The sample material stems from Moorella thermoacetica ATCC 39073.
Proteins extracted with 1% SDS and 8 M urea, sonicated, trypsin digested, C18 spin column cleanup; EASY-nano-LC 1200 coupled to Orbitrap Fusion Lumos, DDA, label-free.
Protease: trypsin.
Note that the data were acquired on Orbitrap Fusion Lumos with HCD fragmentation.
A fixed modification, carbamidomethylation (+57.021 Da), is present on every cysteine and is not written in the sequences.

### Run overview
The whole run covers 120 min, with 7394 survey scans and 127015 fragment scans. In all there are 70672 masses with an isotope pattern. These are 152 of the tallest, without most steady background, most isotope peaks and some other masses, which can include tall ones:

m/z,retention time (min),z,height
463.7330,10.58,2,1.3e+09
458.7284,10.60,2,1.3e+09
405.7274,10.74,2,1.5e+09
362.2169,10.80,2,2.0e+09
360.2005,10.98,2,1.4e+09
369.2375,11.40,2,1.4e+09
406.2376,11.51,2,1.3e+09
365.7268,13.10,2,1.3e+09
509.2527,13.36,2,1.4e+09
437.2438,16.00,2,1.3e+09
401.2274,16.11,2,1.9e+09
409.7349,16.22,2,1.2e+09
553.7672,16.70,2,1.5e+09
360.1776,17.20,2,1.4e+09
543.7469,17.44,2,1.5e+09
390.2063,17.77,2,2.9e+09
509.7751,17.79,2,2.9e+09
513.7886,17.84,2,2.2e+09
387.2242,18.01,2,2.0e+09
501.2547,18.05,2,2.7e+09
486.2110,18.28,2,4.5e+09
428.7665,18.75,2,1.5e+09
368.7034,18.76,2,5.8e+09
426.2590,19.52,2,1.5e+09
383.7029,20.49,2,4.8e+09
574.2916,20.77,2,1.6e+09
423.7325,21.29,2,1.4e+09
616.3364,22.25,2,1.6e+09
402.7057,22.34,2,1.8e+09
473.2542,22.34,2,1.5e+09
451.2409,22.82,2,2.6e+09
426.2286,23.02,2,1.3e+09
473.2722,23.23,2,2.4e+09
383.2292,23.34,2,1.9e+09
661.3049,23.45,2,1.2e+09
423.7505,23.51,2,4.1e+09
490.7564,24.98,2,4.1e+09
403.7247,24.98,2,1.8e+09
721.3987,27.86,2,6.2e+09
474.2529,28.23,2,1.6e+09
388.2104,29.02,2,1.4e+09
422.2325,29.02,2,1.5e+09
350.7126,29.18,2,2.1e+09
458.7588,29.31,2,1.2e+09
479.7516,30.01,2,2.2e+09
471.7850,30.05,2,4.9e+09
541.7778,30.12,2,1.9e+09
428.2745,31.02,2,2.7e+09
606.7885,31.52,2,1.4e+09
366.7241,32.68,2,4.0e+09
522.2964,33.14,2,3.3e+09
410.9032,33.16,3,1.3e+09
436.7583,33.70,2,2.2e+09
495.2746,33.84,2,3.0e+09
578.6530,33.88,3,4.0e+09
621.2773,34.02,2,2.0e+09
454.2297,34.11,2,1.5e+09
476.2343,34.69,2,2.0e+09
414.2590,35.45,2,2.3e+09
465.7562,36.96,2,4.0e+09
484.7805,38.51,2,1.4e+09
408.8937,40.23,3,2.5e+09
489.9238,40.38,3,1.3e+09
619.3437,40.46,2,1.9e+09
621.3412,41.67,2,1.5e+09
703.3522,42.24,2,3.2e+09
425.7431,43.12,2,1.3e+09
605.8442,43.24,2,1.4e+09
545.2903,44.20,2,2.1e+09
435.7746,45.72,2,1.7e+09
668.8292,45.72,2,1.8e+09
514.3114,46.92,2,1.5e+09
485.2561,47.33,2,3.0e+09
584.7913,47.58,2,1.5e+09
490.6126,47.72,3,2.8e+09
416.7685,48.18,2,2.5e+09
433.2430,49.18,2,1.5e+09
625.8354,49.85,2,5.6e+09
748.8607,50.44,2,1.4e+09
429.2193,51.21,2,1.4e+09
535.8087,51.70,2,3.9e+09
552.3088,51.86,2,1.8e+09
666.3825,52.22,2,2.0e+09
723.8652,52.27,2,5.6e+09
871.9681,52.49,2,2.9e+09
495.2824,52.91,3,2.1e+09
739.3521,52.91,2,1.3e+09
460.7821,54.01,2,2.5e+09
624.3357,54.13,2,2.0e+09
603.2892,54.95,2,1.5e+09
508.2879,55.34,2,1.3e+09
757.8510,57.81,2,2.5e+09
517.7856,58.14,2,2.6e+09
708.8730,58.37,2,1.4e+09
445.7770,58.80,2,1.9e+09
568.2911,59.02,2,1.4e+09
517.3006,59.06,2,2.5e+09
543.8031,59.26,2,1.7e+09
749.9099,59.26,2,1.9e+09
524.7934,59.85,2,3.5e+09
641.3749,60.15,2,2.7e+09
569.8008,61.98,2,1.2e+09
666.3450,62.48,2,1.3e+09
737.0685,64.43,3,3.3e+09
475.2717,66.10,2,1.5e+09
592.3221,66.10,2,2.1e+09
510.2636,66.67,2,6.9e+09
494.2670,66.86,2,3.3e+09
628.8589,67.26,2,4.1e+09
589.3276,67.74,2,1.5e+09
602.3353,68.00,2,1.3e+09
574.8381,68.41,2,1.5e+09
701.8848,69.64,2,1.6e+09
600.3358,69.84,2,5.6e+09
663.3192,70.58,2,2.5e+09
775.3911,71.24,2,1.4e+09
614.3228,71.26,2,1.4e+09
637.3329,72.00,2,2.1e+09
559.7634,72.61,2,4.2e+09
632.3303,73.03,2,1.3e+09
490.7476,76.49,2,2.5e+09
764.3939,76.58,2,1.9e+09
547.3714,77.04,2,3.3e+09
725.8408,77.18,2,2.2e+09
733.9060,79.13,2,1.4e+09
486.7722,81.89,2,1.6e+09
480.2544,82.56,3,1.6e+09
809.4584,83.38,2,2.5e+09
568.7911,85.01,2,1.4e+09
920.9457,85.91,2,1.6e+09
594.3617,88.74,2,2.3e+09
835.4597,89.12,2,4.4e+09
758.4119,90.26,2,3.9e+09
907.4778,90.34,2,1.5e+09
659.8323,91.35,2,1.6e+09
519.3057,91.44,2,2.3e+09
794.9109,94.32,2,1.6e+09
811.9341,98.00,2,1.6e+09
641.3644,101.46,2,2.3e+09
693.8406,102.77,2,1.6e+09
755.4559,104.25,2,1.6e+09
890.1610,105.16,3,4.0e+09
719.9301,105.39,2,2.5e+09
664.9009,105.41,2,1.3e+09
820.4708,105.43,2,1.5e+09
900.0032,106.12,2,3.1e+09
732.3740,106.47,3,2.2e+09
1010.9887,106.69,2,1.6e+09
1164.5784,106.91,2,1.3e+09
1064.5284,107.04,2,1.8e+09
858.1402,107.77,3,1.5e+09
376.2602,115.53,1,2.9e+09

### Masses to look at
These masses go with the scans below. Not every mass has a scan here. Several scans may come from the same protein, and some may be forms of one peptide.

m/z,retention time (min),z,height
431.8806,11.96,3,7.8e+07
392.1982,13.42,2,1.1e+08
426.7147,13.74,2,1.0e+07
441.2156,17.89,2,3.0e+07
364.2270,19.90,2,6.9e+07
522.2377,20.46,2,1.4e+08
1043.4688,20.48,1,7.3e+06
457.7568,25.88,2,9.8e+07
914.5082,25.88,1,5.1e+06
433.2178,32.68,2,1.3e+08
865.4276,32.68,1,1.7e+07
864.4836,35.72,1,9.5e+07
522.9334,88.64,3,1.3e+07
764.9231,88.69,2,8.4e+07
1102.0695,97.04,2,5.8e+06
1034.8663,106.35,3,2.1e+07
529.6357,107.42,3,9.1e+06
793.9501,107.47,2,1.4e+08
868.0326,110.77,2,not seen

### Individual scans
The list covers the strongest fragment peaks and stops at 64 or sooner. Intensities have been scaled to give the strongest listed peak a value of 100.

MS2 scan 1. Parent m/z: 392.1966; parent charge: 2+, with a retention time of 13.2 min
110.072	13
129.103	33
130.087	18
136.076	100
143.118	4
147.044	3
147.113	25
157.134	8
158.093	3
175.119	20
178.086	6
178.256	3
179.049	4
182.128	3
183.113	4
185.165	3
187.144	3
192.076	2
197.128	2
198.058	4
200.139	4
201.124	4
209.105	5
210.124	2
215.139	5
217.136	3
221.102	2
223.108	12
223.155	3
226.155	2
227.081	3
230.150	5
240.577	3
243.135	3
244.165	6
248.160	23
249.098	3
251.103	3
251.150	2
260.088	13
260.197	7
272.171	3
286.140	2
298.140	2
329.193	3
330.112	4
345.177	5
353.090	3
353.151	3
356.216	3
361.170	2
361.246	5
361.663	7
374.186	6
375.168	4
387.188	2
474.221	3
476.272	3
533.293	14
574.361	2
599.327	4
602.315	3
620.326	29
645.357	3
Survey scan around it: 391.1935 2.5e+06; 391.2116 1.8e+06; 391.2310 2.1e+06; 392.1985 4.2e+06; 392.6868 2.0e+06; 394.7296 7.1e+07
Possible identities:
  YSGDITK: confident
Protein: Inosine-5'-monophosphate dehydrogenase (guaB, Q2RJG7)
Explained peaks: 147.113 (y1+) | 248.160 (y2+) | 361.246 (y3+) | 476.272 (y4+) | 533.293 (y5+) | 620.326 (y6+) | 251.103 (b2+) | 129.103 (y1-H2O+) | 130.087 (y1-NH3+) | 230.150 (y2-H2O+) | 602.315 (y6-H2O+) | 223.108 (a2+) | 187.144 (internal IT-CO) | 197.128 (internal IT-H2O) | 215.139 (internal IT) | 260.088 (internal SGD) | 286.140 (internal GDI) | 387.188 (internal GDIT) | 136.076 (immonium Y)

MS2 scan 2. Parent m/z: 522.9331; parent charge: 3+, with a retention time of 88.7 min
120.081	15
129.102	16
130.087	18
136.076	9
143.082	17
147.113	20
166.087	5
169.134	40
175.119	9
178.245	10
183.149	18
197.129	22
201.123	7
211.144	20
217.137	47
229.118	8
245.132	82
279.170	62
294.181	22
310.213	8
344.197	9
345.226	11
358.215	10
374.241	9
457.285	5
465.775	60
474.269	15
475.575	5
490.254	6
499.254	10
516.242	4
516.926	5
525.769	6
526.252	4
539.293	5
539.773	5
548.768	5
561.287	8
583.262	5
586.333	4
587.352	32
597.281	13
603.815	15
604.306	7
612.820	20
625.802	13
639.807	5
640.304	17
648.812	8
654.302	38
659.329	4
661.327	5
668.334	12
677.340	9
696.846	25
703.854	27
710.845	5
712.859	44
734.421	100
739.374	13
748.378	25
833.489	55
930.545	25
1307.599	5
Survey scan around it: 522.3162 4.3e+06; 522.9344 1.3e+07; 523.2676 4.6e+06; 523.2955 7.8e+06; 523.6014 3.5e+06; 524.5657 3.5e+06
Possible identities:
  AAAEFGIPVIADGGIK plus a calcium ion in place of two protons (+37.947 Da), site not determined: fairly confident
Protein: Inosine-5'-monophosphate dehydrogenase (guaB, Q2RJG7)
Explained peaks: 147.113 (y1+) | 374.241 (y4+) | 612.820 (y12++) | 677.340 (y13++) | 712.859 (y14++) | 475.575 (y14+++) | 748.378 (y15++) | 499.254 (y15+++) | 143.082 (b2+) | 1307.599 (b14+) | 129.102 (y1-H2O+) | 130.087 (y1-NH3+) | 603.815 (y12-H2O++) | 604.306 (y12-NH3++) | 668.334 (y13-H2O++) | 703.854 (y14-H2O++) | 739.374 (b8-H2O+) | 516.926 (parent-H2O+++) | 310.213 (internal IPV) | 120.081 (immonium F)

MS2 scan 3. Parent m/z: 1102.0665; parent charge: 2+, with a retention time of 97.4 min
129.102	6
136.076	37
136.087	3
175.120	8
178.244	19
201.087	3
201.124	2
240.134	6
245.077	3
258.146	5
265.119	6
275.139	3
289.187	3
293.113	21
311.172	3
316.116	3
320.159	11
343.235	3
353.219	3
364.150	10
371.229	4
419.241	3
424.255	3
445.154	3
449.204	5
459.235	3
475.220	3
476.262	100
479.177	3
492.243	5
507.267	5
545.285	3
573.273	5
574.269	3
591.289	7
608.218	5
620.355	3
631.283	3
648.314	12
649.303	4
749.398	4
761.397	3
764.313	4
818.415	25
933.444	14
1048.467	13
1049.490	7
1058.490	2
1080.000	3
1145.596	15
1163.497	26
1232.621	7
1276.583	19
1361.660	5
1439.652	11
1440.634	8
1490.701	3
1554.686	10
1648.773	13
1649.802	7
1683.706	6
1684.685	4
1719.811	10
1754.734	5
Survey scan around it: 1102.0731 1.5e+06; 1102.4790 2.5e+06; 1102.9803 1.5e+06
Possible identities:
  IGSLLAGTEESPGEIEIFQGR: confident
Protein: Inosine-5'-monophosphate dehydrogenase (guaB, Q2RJG7)
Explained peaks: 175.120 (y1+) | 507.267 (y4+) | 620.355 (y5+) | 749.398 (y6+) | 1145.596 (y10+) | 1232.621 (y11+) | 1361.660 (y12+) | 1490.701 (y13+) | 1648.773 (y15+) | 1719.811 (y16+) | 258.146 (b3+) | 371.229 (b4+) | 240.134 (b3-H2O+) | 353.219 (b4-H2O+) | 343.235 (a4+)

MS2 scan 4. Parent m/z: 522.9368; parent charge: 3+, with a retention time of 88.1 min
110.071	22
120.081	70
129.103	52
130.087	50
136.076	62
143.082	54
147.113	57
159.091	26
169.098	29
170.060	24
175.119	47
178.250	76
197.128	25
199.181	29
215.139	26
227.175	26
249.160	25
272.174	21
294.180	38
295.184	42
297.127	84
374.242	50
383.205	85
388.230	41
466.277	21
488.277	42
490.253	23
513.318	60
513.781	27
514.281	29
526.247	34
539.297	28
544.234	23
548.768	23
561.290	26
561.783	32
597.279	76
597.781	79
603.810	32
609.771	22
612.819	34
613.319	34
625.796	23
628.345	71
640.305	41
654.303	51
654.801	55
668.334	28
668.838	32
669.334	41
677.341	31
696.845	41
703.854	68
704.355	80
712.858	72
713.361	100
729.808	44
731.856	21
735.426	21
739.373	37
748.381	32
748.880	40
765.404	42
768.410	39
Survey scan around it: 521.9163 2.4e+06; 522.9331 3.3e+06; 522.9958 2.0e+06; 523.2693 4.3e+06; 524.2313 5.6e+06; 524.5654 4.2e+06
Possible identities:
  AAAEFGIPVIADGGIK and a potassium ion in place of a proton (+37.956 Da), position not fixed by the fragments: tentative
Protein: Inosine-5'-monophosphate dehydrogenase (guaB, Q2RJG7), if the peptide is right
Explained peaks: 147.113 (y1+) | 374.242 (y4+) | 539.297 (y11++) | 612.819 (y12++) | 677.341 (y13++) | 712.858 (y14++) | 748.381 (y15++) | 143.082 (b2+) | 129.103 (y1-H2O+) | 130.087 (y1-NH3+) | 603.810 (y12-H2O++) | 668.334 (y13-H2O++) | 668.838 (y13-NH3++) | 703.854 (y14-H2O++) | 704.355 (y14-NH3++) | 739.373 (b8-H2O+) | 120.081 (immonium F) | 613.319 (y12++ 13C) | 669.334 (y13-NH3++ 13C) | 713.361 (y14++ 13C) | 748.880 (y15++ 13C)

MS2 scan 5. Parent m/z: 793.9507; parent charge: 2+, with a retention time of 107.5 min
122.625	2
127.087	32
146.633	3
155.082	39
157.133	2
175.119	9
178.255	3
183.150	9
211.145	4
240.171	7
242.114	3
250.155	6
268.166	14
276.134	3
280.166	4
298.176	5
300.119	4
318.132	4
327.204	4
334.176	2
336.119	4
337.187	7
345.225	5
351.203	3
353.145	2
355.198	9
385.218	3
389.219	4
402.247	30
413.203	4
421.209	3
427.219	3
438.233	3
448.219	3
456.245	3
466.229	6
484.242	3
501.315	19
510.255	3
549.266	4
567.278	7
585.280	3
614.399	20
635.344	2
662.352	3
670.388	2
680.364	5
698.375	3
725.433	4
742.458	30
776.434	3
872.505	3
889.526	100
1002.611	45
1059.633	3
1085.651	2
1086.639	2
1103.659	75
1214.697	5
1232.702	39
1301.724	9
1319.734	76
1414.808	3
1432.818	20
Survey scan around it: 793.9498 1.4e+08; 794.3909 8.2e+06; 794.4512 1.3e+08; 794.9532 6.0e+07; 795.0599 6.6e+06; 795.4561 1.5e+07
Possible identities:
  GPLSETIFQLVGGLR: confident
Protein: Inosine-5'-monophosphate dehydrogenase (guaB, Q2RJG7)
Explained peaks: 175.119 (y1+) | 345.225 (y3+) | 402.247 (y4+) | 501.315 (y5+) | 614.399 (y6+) | 742.458 (y7+) | 889.526 (y8+) | 1002.611 (y9+) | 1103.659 (y10+) | 1232.702 (y11+) | 1319.734 (y12+) | 1432.818 (y13+) | 155.082 (b2+) | 268.166 (b3+) | 355.198 (b4+) | 484.242 (b5+) | 698.375 (b7+) | 385.218 (y4-NH3+) | 725.433 (y7-NH3+) | 872.505 (y8-NH3+) | 1085.651 (y10-H2O+) | 1086.639 (y10-NH3+) | 1214.697 (y11-H2O+) | 1301.724 (y12-H2O+) | 1414.808 (y13-H2O+) | 250.155 (b3-H2O+) | 337.187 (b4-H2O+) | 466.229 (b5-H2O+) | 567.278 (b6-H2O+) | 680.364 (b7-H2O+) | 127.087 (a2+) | 240.171 (a3+) | 327.204 (a4+) | 456.245 (a5+) | 183.150 (internal PL-CO) | 211.145 (internal PL) | 276.134 (internal FQ) | 280.166 (internal PLS-H2O) | 298.176 (internal PLS) | 300.119 (internal SET-H2O) | 318.132 (internal SET) | 389.219 (internal IFQ) | 427.219 (internal PLSE)

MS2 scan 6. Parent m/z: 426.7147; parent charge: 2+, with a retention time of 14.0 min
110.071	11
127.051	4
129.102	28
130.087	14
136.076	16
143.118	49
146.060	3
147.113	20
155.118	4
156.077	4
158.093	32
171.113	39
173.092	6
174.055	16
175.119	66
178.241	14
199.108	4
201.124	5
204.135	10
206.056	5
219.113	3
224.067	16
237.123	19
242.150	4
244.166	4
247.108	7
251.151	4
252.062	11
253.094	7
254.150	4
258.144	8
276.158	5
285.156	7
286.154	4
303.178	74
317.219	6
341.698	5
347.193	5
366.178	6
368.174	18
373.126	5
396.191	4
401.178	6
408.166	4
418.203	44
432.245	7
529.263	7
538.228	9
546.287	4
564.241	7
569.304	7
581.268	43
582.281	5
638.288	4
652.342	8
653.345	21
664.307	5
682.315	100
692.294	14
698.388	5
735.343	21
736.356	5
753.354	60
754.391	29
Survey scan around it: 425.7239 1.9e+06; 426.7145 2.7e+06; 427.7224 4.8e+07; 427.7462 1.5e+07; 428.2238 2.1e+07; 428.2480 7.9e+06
Possible identities:
  VATYDGAR: confident
Protein: Inosine-5'-monophosphate dehydrogenase (guaB, Q2RJG7)
Explained peaks: 175.119 (y1+) | 303.178 (y3+) | 418.203 (y4+) | 581.268 (y5+) | 682.315 (y6+) | 753.354 (y7+) | 171.113 (b2+) | 158.093 (y1-NH3+) | 286.154 (y3-NH3+) | 401.178 (y4-NH3+) | 564.241 (y5-NH3+) | 664.307 (y6-H2O+) | 735.343 (y7-H2O+) | 368.174 (y7-H2O++) | 254.150 (b3-H2O+) | 143.118 (a2+) | 244.166 (a3+) | 173.092 (internal AT) | 136.076 (immonium Y)

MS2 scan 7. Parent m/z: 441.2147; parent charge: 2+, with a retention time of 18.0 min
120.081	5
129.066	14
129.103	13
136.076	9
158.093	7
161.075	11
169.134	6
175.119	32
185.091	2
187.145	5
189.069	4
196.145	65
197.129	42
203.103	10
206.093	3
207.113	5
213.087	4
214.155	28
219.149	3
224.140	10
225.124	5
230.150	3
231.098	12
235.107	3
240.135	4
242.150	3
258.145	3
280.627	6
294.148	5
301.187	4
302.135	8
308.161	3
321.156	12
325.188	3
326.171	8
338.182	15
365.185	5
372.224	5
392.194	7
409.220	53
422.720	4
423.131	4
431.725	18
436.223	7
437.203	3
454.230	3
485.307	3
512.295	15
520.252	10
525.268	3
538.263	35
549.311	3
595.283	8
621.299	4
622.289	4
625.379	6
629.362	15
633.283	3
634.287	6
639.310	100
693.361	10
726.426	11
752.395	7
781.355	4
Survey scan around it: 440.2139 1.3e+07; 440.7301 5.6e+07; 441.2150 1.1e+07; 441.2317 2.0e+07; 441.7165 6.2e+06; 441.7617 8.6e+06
Possible identities:
  GMGSLAAM[Oxidation]K: fairly confident
Protein: Inosine-5'-monophosphate dehydrogenase (guaB, Q2RJG7)
Explained peaks: 294.148 (y2+) | 365.185 (y3+) | 436.223 (y4+) | 549.311 (y5+) | 693.361 (y7+) | 189.069 (b2+) | 129.103 (y1-H2O+) | 230.150 (y2-CH4SO+) | 301.187 (y3-CH4SO+) | 372.224 (y4-CH4SO+) | 485.307 (y5-CH4SO+) | 629.362 (y7-CH4SO+) | 338.182 (y7-H2O++) | 161.075 (a2+)
Probably mixed in: QITEAYR, charge 2, m/z 440.73; its peaks: 175.119 (y1+) | 242.150 (b2+) | 409.220 (y3+) | 538.263 (y4+) | 639.310 (y5+) | 752.395 (y6+)

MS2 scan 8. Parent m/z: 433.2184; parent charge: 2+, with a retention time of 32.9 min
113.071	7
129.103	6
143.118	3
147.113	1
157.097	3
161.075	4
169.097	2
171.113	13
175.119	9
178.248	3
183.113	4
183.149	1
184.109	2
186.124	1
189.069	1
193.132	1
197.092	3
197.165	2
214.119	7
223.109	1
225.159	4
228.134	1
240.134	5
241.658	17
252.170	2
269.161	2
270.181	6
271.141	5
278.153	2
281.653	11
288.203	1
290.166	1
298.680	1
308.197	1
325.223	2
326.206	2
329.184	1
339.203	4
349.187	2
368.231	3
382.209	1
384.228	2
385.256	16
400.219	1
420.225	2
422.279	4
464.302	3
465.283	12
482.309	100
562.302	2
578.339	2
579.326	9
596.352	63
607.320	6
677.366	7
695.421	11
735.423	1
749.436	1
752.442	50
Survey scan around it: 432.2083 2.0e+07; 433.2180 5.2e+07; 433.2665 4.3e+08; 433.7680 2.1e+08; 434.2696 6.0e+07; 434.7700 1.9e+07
Against scan 7, this peptide measures about 15.99 Da lighter. Recurring here: scan 7's b2+. Moved by the same mass: scan 7's y2+ to 278.153, y3+ to 349.187, y4+ to 420.225, y7+ to 677.366.
Possible identities:
  GMGSLAAMK: fairly confident
Protein: Inosine-5'-monophosphate dehydrogenase (guaB, Q2RJG7)
Explained peaks: 147.113 (y1+) | 278.153 (y2+) | 349.187 (y3+) | 420.225 (y4+) | 677.366 (y7+) | 189.069 (b2+) | 129.103 (y1-H2O+) | 161.075 (a2+)
Probably mixed in: LGVNPPIR, charge 2, m/z 433.27; its peaks: 171.113 (b2+) | 175.119 (y1+) | 270.181 (b3+) | 288.203 (y2+) | 385.256 (y3+) | 482.309 (y4+) | 596.352 (y5+) | 695.421 (y6+) | 752.442 (y7+)

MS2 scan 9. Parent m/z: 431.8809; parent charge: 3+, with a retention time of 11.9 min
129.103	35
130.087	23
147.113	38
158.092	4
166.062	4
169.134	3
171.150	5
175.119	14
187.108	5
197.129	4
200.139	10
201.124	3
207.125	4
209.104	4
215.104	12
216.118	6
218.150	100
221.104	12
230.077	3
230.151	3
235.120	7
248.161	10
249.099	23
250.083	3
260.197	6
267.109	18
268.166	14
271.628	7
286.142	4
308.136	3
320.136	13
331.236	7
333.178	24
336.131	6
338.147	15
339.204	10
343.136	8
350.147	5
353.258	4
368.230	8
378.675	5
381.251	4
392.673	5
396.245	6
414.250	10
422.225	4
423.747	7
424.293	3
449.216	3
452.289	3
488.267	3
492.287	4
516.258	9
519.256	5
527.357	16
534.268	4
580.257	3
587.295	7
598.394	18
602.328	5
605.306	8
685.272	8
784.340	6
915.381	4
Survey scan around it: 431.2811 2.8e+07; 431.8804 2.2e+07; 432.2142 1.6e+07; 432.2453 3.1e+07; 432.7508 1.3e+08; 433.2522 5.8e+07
Possible identities:
  ESHPHDVMITK: leaning
  EHSPHDVMITK: doubtful
The peaks leave doubt about the order of one residue pair.
Protein: Inosine-5'-monophosphate dehydrogenase (guaB, Q2RJG7), if the peptide is right
Explained peaks for the leading candidate: 147.113 (y1+) | 248.161 (y2+) | 492.287 (y4+) | 422.225 (y7++) | 129.103 (y1-H2O+) | 130.087 (y1-NH3+) | 230.151 (y2-H2O+) | 336.131 (b3-H2O+) | 685.272 (b6-H2O+) | 343.136 (b6-H2O++) | 784.340 (b7-H2O+) | 392.673 (b7-H2O++) | 915.381 (b8-H2O+)
Probably mixed in: EHAPVAIK, charge 2, m/z 432.75; its peaks: 260.197 (y2+) | 267.109 (b2+) | 331.236 (y3+) | 338.147 (b3+) | 527.357 (y5+) | 534.268 (b5+) | 598.394 (y6+) | 605.306 (b6+)

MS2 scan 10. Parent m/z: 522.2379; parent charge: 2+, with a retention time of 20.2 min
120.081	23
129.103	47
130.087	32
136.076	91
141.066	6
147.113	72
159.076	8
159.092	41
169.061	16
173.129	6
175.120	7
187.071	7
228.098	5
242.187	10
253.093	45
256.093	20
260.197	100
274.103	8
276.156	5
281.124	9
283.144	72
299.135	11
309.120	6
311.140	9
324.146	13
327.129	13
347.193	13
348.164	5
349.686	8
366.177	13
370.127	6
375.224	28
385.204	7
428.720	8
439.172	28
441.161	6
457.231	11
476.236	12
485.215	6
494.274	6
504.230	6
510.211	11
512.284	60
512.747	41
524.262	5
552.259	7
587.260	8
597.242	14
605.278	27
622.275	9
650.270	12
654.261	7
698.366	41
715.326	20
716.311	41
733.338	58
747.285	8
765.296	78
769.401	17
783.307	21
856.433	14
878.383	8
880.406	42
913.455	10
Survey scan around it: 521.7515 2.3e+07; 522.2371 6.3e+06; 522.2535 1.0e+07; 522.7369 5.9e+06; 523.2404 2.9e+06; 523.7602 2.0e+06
Possible identities:
  YFQEEAEK: confident
Protein: Inosine-5'-monophosphate dehydrogenase (guaB, Q2RJG7)
Explained peaks: 147.113 (y1+) | 276.156 (y2+) | 347.193 (y3+) | 476.236 (y4+) | 605.278 (y5+) | 733.338 (y6+) | 880.406 (y7+) | 311.140 (b2+) | 129.103 (y1-H2O+) | 130.087 (y1-NH3+) | 715.326 (y6-H2O+) | 716.311 (y6-NH3+) | 283.144 (a2+) | 120.081 (immonium F) | 136.076 (immonium Y)
Probably mixed in: EGSAWHDIK, charge 2, m/z 521.75; its peaks: 187.071 (b2+) | 260.197 (y2+) | 274.103 (b3+) | 375.224 (y3+) | 512.284 (y4+) | 698.366 (y5+) | 769.401 (y6+) | 783.307 (b7+) | 856.433 (y7+) | 913.455 (y8+)

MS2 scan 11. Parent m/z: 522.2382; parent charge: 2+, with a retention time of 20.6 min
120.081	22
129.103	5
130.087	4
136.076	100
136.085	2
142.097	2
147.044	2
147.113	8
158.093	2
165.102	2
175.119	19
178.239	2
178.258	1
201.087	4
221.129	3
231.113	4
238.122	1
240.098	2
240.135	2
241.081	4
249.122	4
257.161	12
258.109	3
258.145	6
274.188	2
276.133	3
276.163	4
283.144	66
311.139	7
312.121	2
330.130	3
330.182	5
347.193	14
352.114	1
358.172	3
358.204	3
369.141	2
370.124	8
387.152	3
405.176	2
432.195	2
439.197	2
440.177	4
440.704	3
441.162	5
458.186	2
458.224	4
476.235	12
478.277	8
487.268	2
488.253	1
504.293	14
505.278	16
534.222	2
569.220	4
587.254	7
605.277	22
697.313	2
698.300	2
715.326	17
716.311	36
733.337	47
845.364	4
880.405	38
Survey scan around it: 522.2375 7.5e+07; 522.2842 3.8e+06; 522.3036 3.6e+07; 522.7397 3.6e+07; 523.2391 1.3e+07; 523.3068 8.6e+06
The same precursor as scan 10 and at about the same time. Recurring here: that scan's b2+, y1+, y3+, y4+, y5+, y6+ and y7+.
Possible identities:
  YFQEEAEK: confident
Protein: Inosine-5'-monophosphate dehydrogenase (guaB, Q2RJG7)
Explained peaks: 147.113 (y1+) | 347.193 (y3+) | 476.235 (y4+) | 605.277 (y5+) | 733.337 (y6+) | 880.405 (y7+) | 440.704 (y7++) | 311.139 (b2+) | 439.197 (b3+) | 129.103 (y1-H2O+) | 130.087 (y1-NH3+) | 258.145 (y2-H2O+) | 458.224 (y4-H2O+) | 715.326 (y6-H2O+) | 716.311 (y6-NH3+) | 432.195 (y7-NH3++) | 283.144 (a2+) | 201.087 (internal EA) | 240.098 (internal QE-H2O) | 258.109 (internal QE) | 276.133 (internal FQ) | 312.121 (internal EEA-H2O) | 330.130 (internal EEA) | 369.141 (internal QEE-H2O) | 387.152 (internal QEE) | 405.176 (internal FQE) | 458.186 (internal QEEA) | 534.222 (internal FQEE) | 120.081 (immonium F) | 136.076 (immonium Y)

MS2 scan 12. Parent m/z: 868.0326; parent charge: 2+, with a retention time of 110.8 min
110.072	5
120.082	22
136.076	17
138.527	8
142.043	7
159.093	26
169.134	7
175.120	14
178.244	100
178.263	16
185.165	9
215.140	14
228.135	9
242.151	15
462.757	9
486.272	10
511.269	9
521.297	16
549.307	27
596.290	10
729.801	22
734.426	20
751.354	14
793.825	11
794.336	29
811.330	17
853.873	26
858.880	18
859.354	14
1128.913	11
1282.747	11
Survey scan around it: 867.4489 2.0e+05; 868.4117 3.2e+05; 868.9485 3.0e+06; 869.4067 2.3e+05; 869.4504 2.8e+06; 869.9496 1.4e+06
Possible identities: unassigned

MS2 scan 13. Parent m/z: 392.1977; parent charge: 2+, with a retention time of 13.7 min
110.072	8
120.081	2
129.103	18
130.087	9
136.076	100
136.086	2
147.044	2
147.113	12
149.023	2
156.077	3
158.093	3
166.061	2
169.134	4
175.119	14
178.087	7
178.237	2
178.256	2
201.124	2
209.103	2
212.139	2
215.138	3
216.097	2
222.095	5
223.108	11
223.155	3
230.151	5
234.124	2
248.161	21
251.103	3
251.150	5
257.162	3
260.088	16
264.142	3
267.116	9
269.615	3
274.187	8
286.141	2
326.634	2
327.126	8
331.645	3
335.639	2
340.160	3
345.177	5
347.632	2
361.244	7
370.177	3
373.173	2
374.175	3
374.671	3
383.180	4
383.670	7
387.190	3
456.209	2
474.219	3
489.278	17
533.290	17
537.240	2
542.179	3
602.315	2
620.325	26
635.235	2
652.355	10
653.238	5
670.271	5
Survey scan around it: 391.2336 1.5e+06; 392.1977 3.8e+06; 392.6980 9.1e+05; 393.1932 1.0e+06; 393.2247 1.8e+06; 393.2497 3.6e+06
The same precursor as scan 1 and at about the same time. Shared peaks include scan 1's b2+, y1+, y2+, y3+, y5+ and y6+.
Possible identities:
  YSGDITK: confident
Protein: Inosine-5'-monophosphate dehydrogenase (guaB, Q2RJG7)
Explained peaks: 147.113 (y1+) | 248.161 (y2+) | 361.244 (y3+) | 533.290 (y5+) | 620.325 (y6+) | 251.103 (b2+) | 129.103 (y1-H2O+) | 130.087 (y1-NH3+) | 230.151 (y2-H2O+) | 602.315 (y6-H2O+) | 223.108 (a2+) | 215.138 (internal IT) | 260.088 (internal SGD) | 286.141 (internal GDI) | 373.173 (internal SGDI) | 387.190 (internal GDIT) | 136.076 (immonium Y)

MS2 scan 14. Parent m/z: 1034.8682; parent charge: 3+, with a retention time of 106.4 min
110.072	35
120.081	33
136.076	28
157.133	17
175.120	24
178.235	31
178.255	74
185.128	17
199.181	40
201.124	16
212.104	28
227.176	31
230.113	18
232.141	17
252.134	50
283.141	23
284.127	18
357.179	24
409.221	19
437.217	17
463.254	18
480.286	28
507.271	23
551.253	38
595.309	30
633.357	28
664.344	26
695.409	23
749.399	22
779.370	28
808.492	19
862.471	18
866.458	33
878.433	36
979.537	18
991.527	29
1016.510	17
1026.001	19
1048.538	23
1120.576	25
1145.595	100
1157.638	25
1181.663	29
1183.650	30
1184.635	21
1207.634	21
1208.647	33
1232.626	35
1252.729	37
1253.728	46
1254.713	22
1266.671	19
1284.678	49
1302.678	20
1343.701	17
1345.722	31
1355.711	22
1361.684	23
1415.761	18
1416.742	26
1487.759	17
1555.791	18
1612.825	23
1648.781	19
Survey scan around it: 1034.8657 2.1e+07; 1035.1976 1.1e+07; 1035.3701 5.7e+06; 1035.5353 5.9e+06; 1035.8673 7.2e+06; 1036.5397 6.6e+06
Compared with scan 3, the neutral mass is about 899.46 Da heavier. The peaks in common include that scan's y1+, y4+, y6+, y10+, y11+, y12+ and y15+.
Possible identities:
  AIAAGANTVMIGSLLAGTEESPGEIEIFQGR: fairly confident
Protein: Inosine-5'-monophosphate dehydrogenase (guaB, Q2RJG7)
Explained peaks: 175.120 (y1+) | 232.141 (y2+) | 507.271 (y4+) | 749.399 (y6+) | 862.471 (y7+) | 991.527 (y8+) | 1048.538 (y9+) | 1145.595 (y10+) | 1232.626 (y11+) | 1361.684 (y12+) | 1648.781 (y15+) | 185.128 (b2+) | 157.133 (a2+) | 212.104 (internal AGT-H2O) | 230.113 (internal AGT) | 284.127 (internal PGE) | 120.081 (immonium F)

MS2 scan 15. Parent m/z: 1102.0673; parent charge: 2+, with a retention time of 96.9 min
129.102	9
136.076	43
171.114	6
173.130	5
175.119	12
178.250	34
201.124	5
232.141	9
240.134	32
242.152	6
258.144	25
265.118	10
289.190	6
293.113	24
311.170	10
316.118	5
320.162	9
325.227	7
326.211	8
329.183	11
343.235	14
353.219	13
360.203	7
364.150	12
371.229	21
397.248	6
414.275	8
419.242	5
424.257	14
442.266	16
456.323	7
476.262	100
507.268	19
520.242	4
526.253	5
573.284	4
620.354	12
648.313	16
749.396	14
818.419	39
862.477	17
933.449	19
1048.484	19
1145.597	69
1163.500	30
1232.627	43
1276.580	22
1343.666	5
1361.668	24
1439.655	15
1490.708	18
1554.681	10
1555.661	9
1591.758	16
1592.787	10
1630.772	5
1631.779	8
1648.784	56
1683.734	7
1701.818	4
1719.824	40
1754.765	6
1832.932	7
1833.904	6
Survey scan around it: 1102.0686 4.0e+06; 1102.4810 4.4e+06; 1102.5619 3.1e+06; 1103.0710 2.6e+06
The same precursor as scan 3. The peaks in common include that scan's y5+, y6+, y10+, y11+, y12+, y13+, y15+ and y16+.
Possible identities:
  IGSLLAGTEESPGEIEIFQGR: confident
Protein: Inosine-5'-monophosphate dehydrogenase (guaB, Q2RJG7)
Explained peaks: 175.119 (y1+) | 232.141 (y2+) | 360.203 (y3+) | 507.268 (y4+) | 620.354 (y5+) | 749.396 (y6+) | 862.477 (y7+) | 1145.597 (y10+) | 1232.627 (y11+) | 1361.668 (y12+) | 1490.708 (y13+) | 1591.758 (y14+) | 1648.784 (y15+) | 1719.824 (y16+) | 171.114 (b2+) | 258.144 (b3+) | 371.229 (b4+) | 1343.666 (y12-H2O+) | 1630.772 (y15-H2O+) | 1631.779 (y15-NH3+) | 1701.818 (y16-H2O+) | 240.134 (b3-H2O+) | 353.219 (b4-H2O+) | 343.235 (a4+) | 173.130 (internal SL-CO) | 201.124 (internal SL) | 242.152 (internal LAG) | 526.253 (internal PGEIE)

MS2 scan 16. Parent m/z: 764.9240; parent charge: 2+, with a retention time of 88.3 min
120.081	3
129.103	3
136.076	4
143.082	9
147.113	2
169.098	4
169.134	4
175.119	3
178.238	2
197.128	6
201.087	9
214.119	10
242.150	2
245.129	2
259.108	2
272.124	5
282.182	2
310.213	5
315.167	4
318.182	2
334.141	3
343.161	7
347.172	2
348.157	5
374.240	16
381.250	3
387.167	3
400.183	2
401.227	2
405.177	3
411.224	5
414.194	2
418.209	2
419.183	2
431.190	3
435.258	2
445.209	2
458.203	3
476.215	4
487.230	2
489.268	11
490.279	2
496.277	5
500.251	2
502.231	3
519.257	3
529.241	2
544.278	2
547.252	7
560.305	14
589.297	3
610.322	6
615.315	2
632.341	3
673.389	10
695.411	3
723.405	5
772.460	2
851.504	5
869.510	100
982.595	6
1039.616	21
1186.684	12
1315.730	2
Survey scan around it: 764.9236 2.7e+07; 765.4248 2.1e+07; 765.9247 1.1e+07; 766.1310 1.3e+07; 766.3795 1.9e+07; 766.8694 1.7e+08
Compared with scan 2, the neutral mass is about 37.94 Da lighter. The peaks in common include scan 2's b2+, y1+ and y4+.
Possible identities:
  AAAEFGIPVIADGGIK: confident
Protein: Inosine-5'-monophosphate dehydrogenase (guaB, Q2RJG7)
Explained peaks: 147.113 (y1+) | 374.240 (y4+) | 489.268 (y5+) | 560.305 (y6+) | 673.389 (y7+) | 772.460 (y8+) | 869.510 (y9+) | 435.258 (y9++) | 982.595 (y10+) | 1039.616 (y11+) | 1186.684 (y12+) | 1315.730 (y13+) | 143.082 (b2+) | 214.119 (b3+) | 343.161 (b4+) | 547.252 (b6+) | 129.103 (y1-H2O+) | 851.504 (y9-H2O+) | 529.241 (b6-H2O+) | 315.167 (a4+) | 519.257 (a6+) | 169.134 (internal PV-CO) | 197.128 (internal PV) | 201.087 (internal AE) | 272.124 (internal AAE) | 310.213 (internal IPV) | 318.182 (internal FGI) | 334.141 (internal EFG) | 348.157 (internal AEF) | 381.250 (internal PVIA) | 405.177 (internal AEFG) | 496.277 (internal PVIAD) | 120.081 (immonium F)

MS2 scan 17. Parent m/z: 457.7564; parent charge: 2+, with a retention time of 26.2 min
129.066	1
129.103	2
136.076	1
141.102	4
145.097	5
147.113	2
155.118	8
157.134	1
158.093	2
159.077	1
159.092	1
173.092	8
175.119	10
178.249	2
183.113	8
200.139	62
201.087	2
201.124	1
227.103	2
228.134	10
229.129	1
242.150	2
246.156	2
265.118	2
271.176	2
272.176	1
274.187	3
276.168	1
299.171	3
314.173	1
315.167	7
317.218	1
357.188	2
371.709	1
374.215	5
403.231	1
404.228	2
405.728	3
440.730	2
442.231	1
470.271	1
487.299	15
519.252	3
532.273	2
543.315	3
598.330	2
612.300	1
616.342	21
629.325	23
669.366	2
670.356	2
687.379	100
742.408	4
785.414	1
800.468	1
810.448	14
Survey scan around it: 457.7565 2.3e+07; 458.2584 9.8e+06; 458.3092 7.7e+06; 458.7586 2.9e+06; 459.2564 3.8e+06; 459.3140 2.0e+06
Possible identities:
  NIAELQAR: confident
Protein: Inosine-5'-monophosphate dehydrogenase (guaB, Q2RJG7)
Explained peaks: 175.119 (y1+) | 246.156 (y2+) | 374.215 (y3+) | 487.299 (y4+) | 616.342 (y5+) | 687.379 (y6+) | 800.468 (y7+) | 228.134 (b2+) | 299.171 (b3+) | 158.093 (y1-NH3+) | 229.129 (y2-NH3+) | 357.188 (y3-NH3+) | 470.271 (y4-NH3+) | 598.330 (y5-H2O+) | 670.356 (y6-NH3+) | 200.139 (a2+) | 271.176 (a3+) | 201.087 (internal AE) | 242.150 (internal LQ) | 314.173 (internal IAE) | 442.231 (internal AELQ)
Probably mixed in: TALPEEVR, charge 2, m/z 457.75; its peaks: 173.092 (b2+) | 274.187 (y2+) | 403.231 (y3+) | 532.273 (y4+) | 629.325 (y5+) | 742.408 (y6+)

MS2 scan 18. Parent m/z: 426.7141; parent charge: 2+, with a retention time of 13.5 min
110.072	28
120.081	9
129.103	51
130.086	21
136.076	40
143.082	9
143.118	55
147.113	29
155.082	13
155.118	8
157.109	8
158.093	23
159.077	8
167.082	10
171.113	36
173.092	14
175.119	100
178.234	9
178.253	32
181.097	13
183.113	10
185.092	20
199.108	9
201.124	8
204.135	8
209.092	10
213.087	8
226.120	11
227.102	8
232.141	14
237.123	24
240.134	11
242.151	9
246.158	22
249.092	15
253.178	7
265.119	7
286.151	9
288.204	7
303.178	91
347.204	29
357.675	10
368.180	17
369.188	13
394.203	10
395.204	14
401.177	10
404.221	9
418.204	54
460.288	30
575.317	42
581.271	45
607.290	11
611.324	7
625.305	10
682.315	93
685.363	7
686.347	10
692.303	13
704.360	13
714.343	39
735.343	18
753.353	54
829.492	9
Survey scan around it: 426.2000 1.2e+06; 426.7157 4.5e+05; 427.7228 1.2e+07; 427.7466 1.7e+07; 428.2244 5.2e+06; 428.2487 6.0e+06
Same precursor as scan 6 and at about the same time. The peaks in common include scan 6's b2+, y1+, y3+, y4+, y5+, y6+ and y7+.
Possible identities:
  VATYDGAR: confident
Protein: Inosine-5'-monophosphate dehydrogenase (guaB, Q2RJG7)
Explained peaks: 175.119 (y1+) | 246.158 (y2+) | 303.178 (y3+) | 418.204 (y4+) | 581.271 (y5+) | 682.315 (y6+) | 753.353 (y7+) | 171.113 (b2+) | 157.109 (y1-H2O+) | 158.093 (y1-NH3+) | 286.151 (y3-NH3+) | 401.177 (y4-NH3+) | 735.343 (y7-H2O+) | 143.118 (a2+) | 155.082 (internal AT-H2O) | 173.092 (internal AT) | 237.123 (internal TY-CO) | 265.119 (internal TY) | 136.076 (immonium Y)

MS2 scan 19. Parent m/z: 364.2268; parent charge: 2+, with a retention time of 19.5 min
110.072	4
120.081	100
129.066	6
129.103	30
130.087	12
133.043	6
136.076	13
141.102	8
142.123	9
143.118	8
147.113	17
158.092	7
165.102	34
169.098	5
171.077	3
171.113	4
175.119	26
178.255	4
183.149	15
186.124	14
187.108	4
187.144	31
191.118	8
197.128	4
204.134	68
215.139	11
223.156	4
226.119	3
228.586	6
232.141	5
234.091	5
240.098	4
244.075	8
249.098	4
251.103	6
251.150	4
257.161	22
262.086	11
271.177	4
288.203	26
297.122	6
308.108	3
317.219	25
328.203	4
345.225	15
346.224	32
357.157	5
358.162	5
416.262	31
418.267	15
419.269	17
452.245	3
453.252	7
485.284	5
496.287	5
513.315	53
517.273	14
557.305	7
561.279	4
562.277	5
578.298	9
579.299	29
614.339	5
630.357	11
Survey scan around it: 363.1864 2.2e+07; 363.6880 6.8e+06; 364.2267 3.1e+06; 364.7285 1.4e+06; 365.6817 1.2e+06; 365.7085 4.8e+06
Possible identities:
  ITPAGLR: tentative
  LTPAGIR: tentative
The I/L forms fit the peaks equally well.
Protein: Inosine-5'-monophosphate dehydrogenase (guaB, Q2RJG7)
Explained peaks for the leading candidate: 175.119 (y1+) | 288.203 (y2+) | 345.225 (y3+) | 416.262 (y4+) | 513.315 (y5+) | 257.161 (y5++) | 215.139 (b2+) | 158.092 (y1-NH3+) | 271.177 (y2-NH3+) | 496.287 (y5-NH3+) | 197.128 (b2-H2O+) | 187.144 (a2+) | 226.119 (internal PAG)

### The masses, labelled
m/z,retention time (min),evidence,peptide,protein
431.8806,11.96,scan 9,ESHPHDVMITK (uncertain),"guaB, if the peptide is right"
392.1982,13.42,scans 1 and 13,YSGDITK,guaB
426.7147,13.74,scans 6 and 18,VATYDGAR,guaB
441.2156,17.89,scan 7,GMGSLAAM[Oxidation]K,guaB
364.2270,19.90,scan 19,ITPAGLR (I or L uncertain),guaB
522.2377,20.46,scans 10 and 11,YFQEEAEK,guaB
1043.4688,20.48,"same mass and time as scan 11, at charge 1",YFQEEAEK,guaB
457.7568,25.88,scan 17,NIAELQAR,guaB
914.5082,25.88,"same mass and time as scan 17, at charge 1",NIAELQAR,guaB
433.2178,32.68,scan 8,GMGSLAAMK,guaB
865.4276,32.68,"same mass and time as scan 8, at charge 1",GMGSLAAMK,guaB
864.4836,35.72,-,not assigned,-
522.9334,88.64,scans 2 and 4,AAAEFGIPVIADGGIK with a calcium ion in place of two protons (+37.947 Da) (unlocalised),guaB
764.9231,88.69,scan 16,AAAEFGIPVIADGGIK,guaB
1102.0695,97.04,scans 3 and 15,IGSLLAGTEESPGEIEIFQGR,guaB
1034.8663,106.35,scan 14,AIAAGANTVMIGSLLAGTEESPGEIEIFQGR,guaB
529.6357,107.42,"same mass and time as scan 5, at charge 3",GPLSETIFQLVGGLR,guaB
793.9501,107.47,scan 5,GPLSETIFQLVGGLR,guaB
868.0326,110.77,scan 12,not assigned,-

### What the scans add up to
- Scans 1, 2, 3, 5, 6, 7, 8, 10, 11, 13, 14, 15, 16, 17, 18 and 19: 10 peptides of Inosine-5'-monophosphate dehydrogenase (guaB, Q2RJG7). These scans cover residues 278-285, 327-380, 387-395, 402-409, 423-437, 447-454 and 460-466 of its 485 residues. Scans 4 and 9 may belong here too.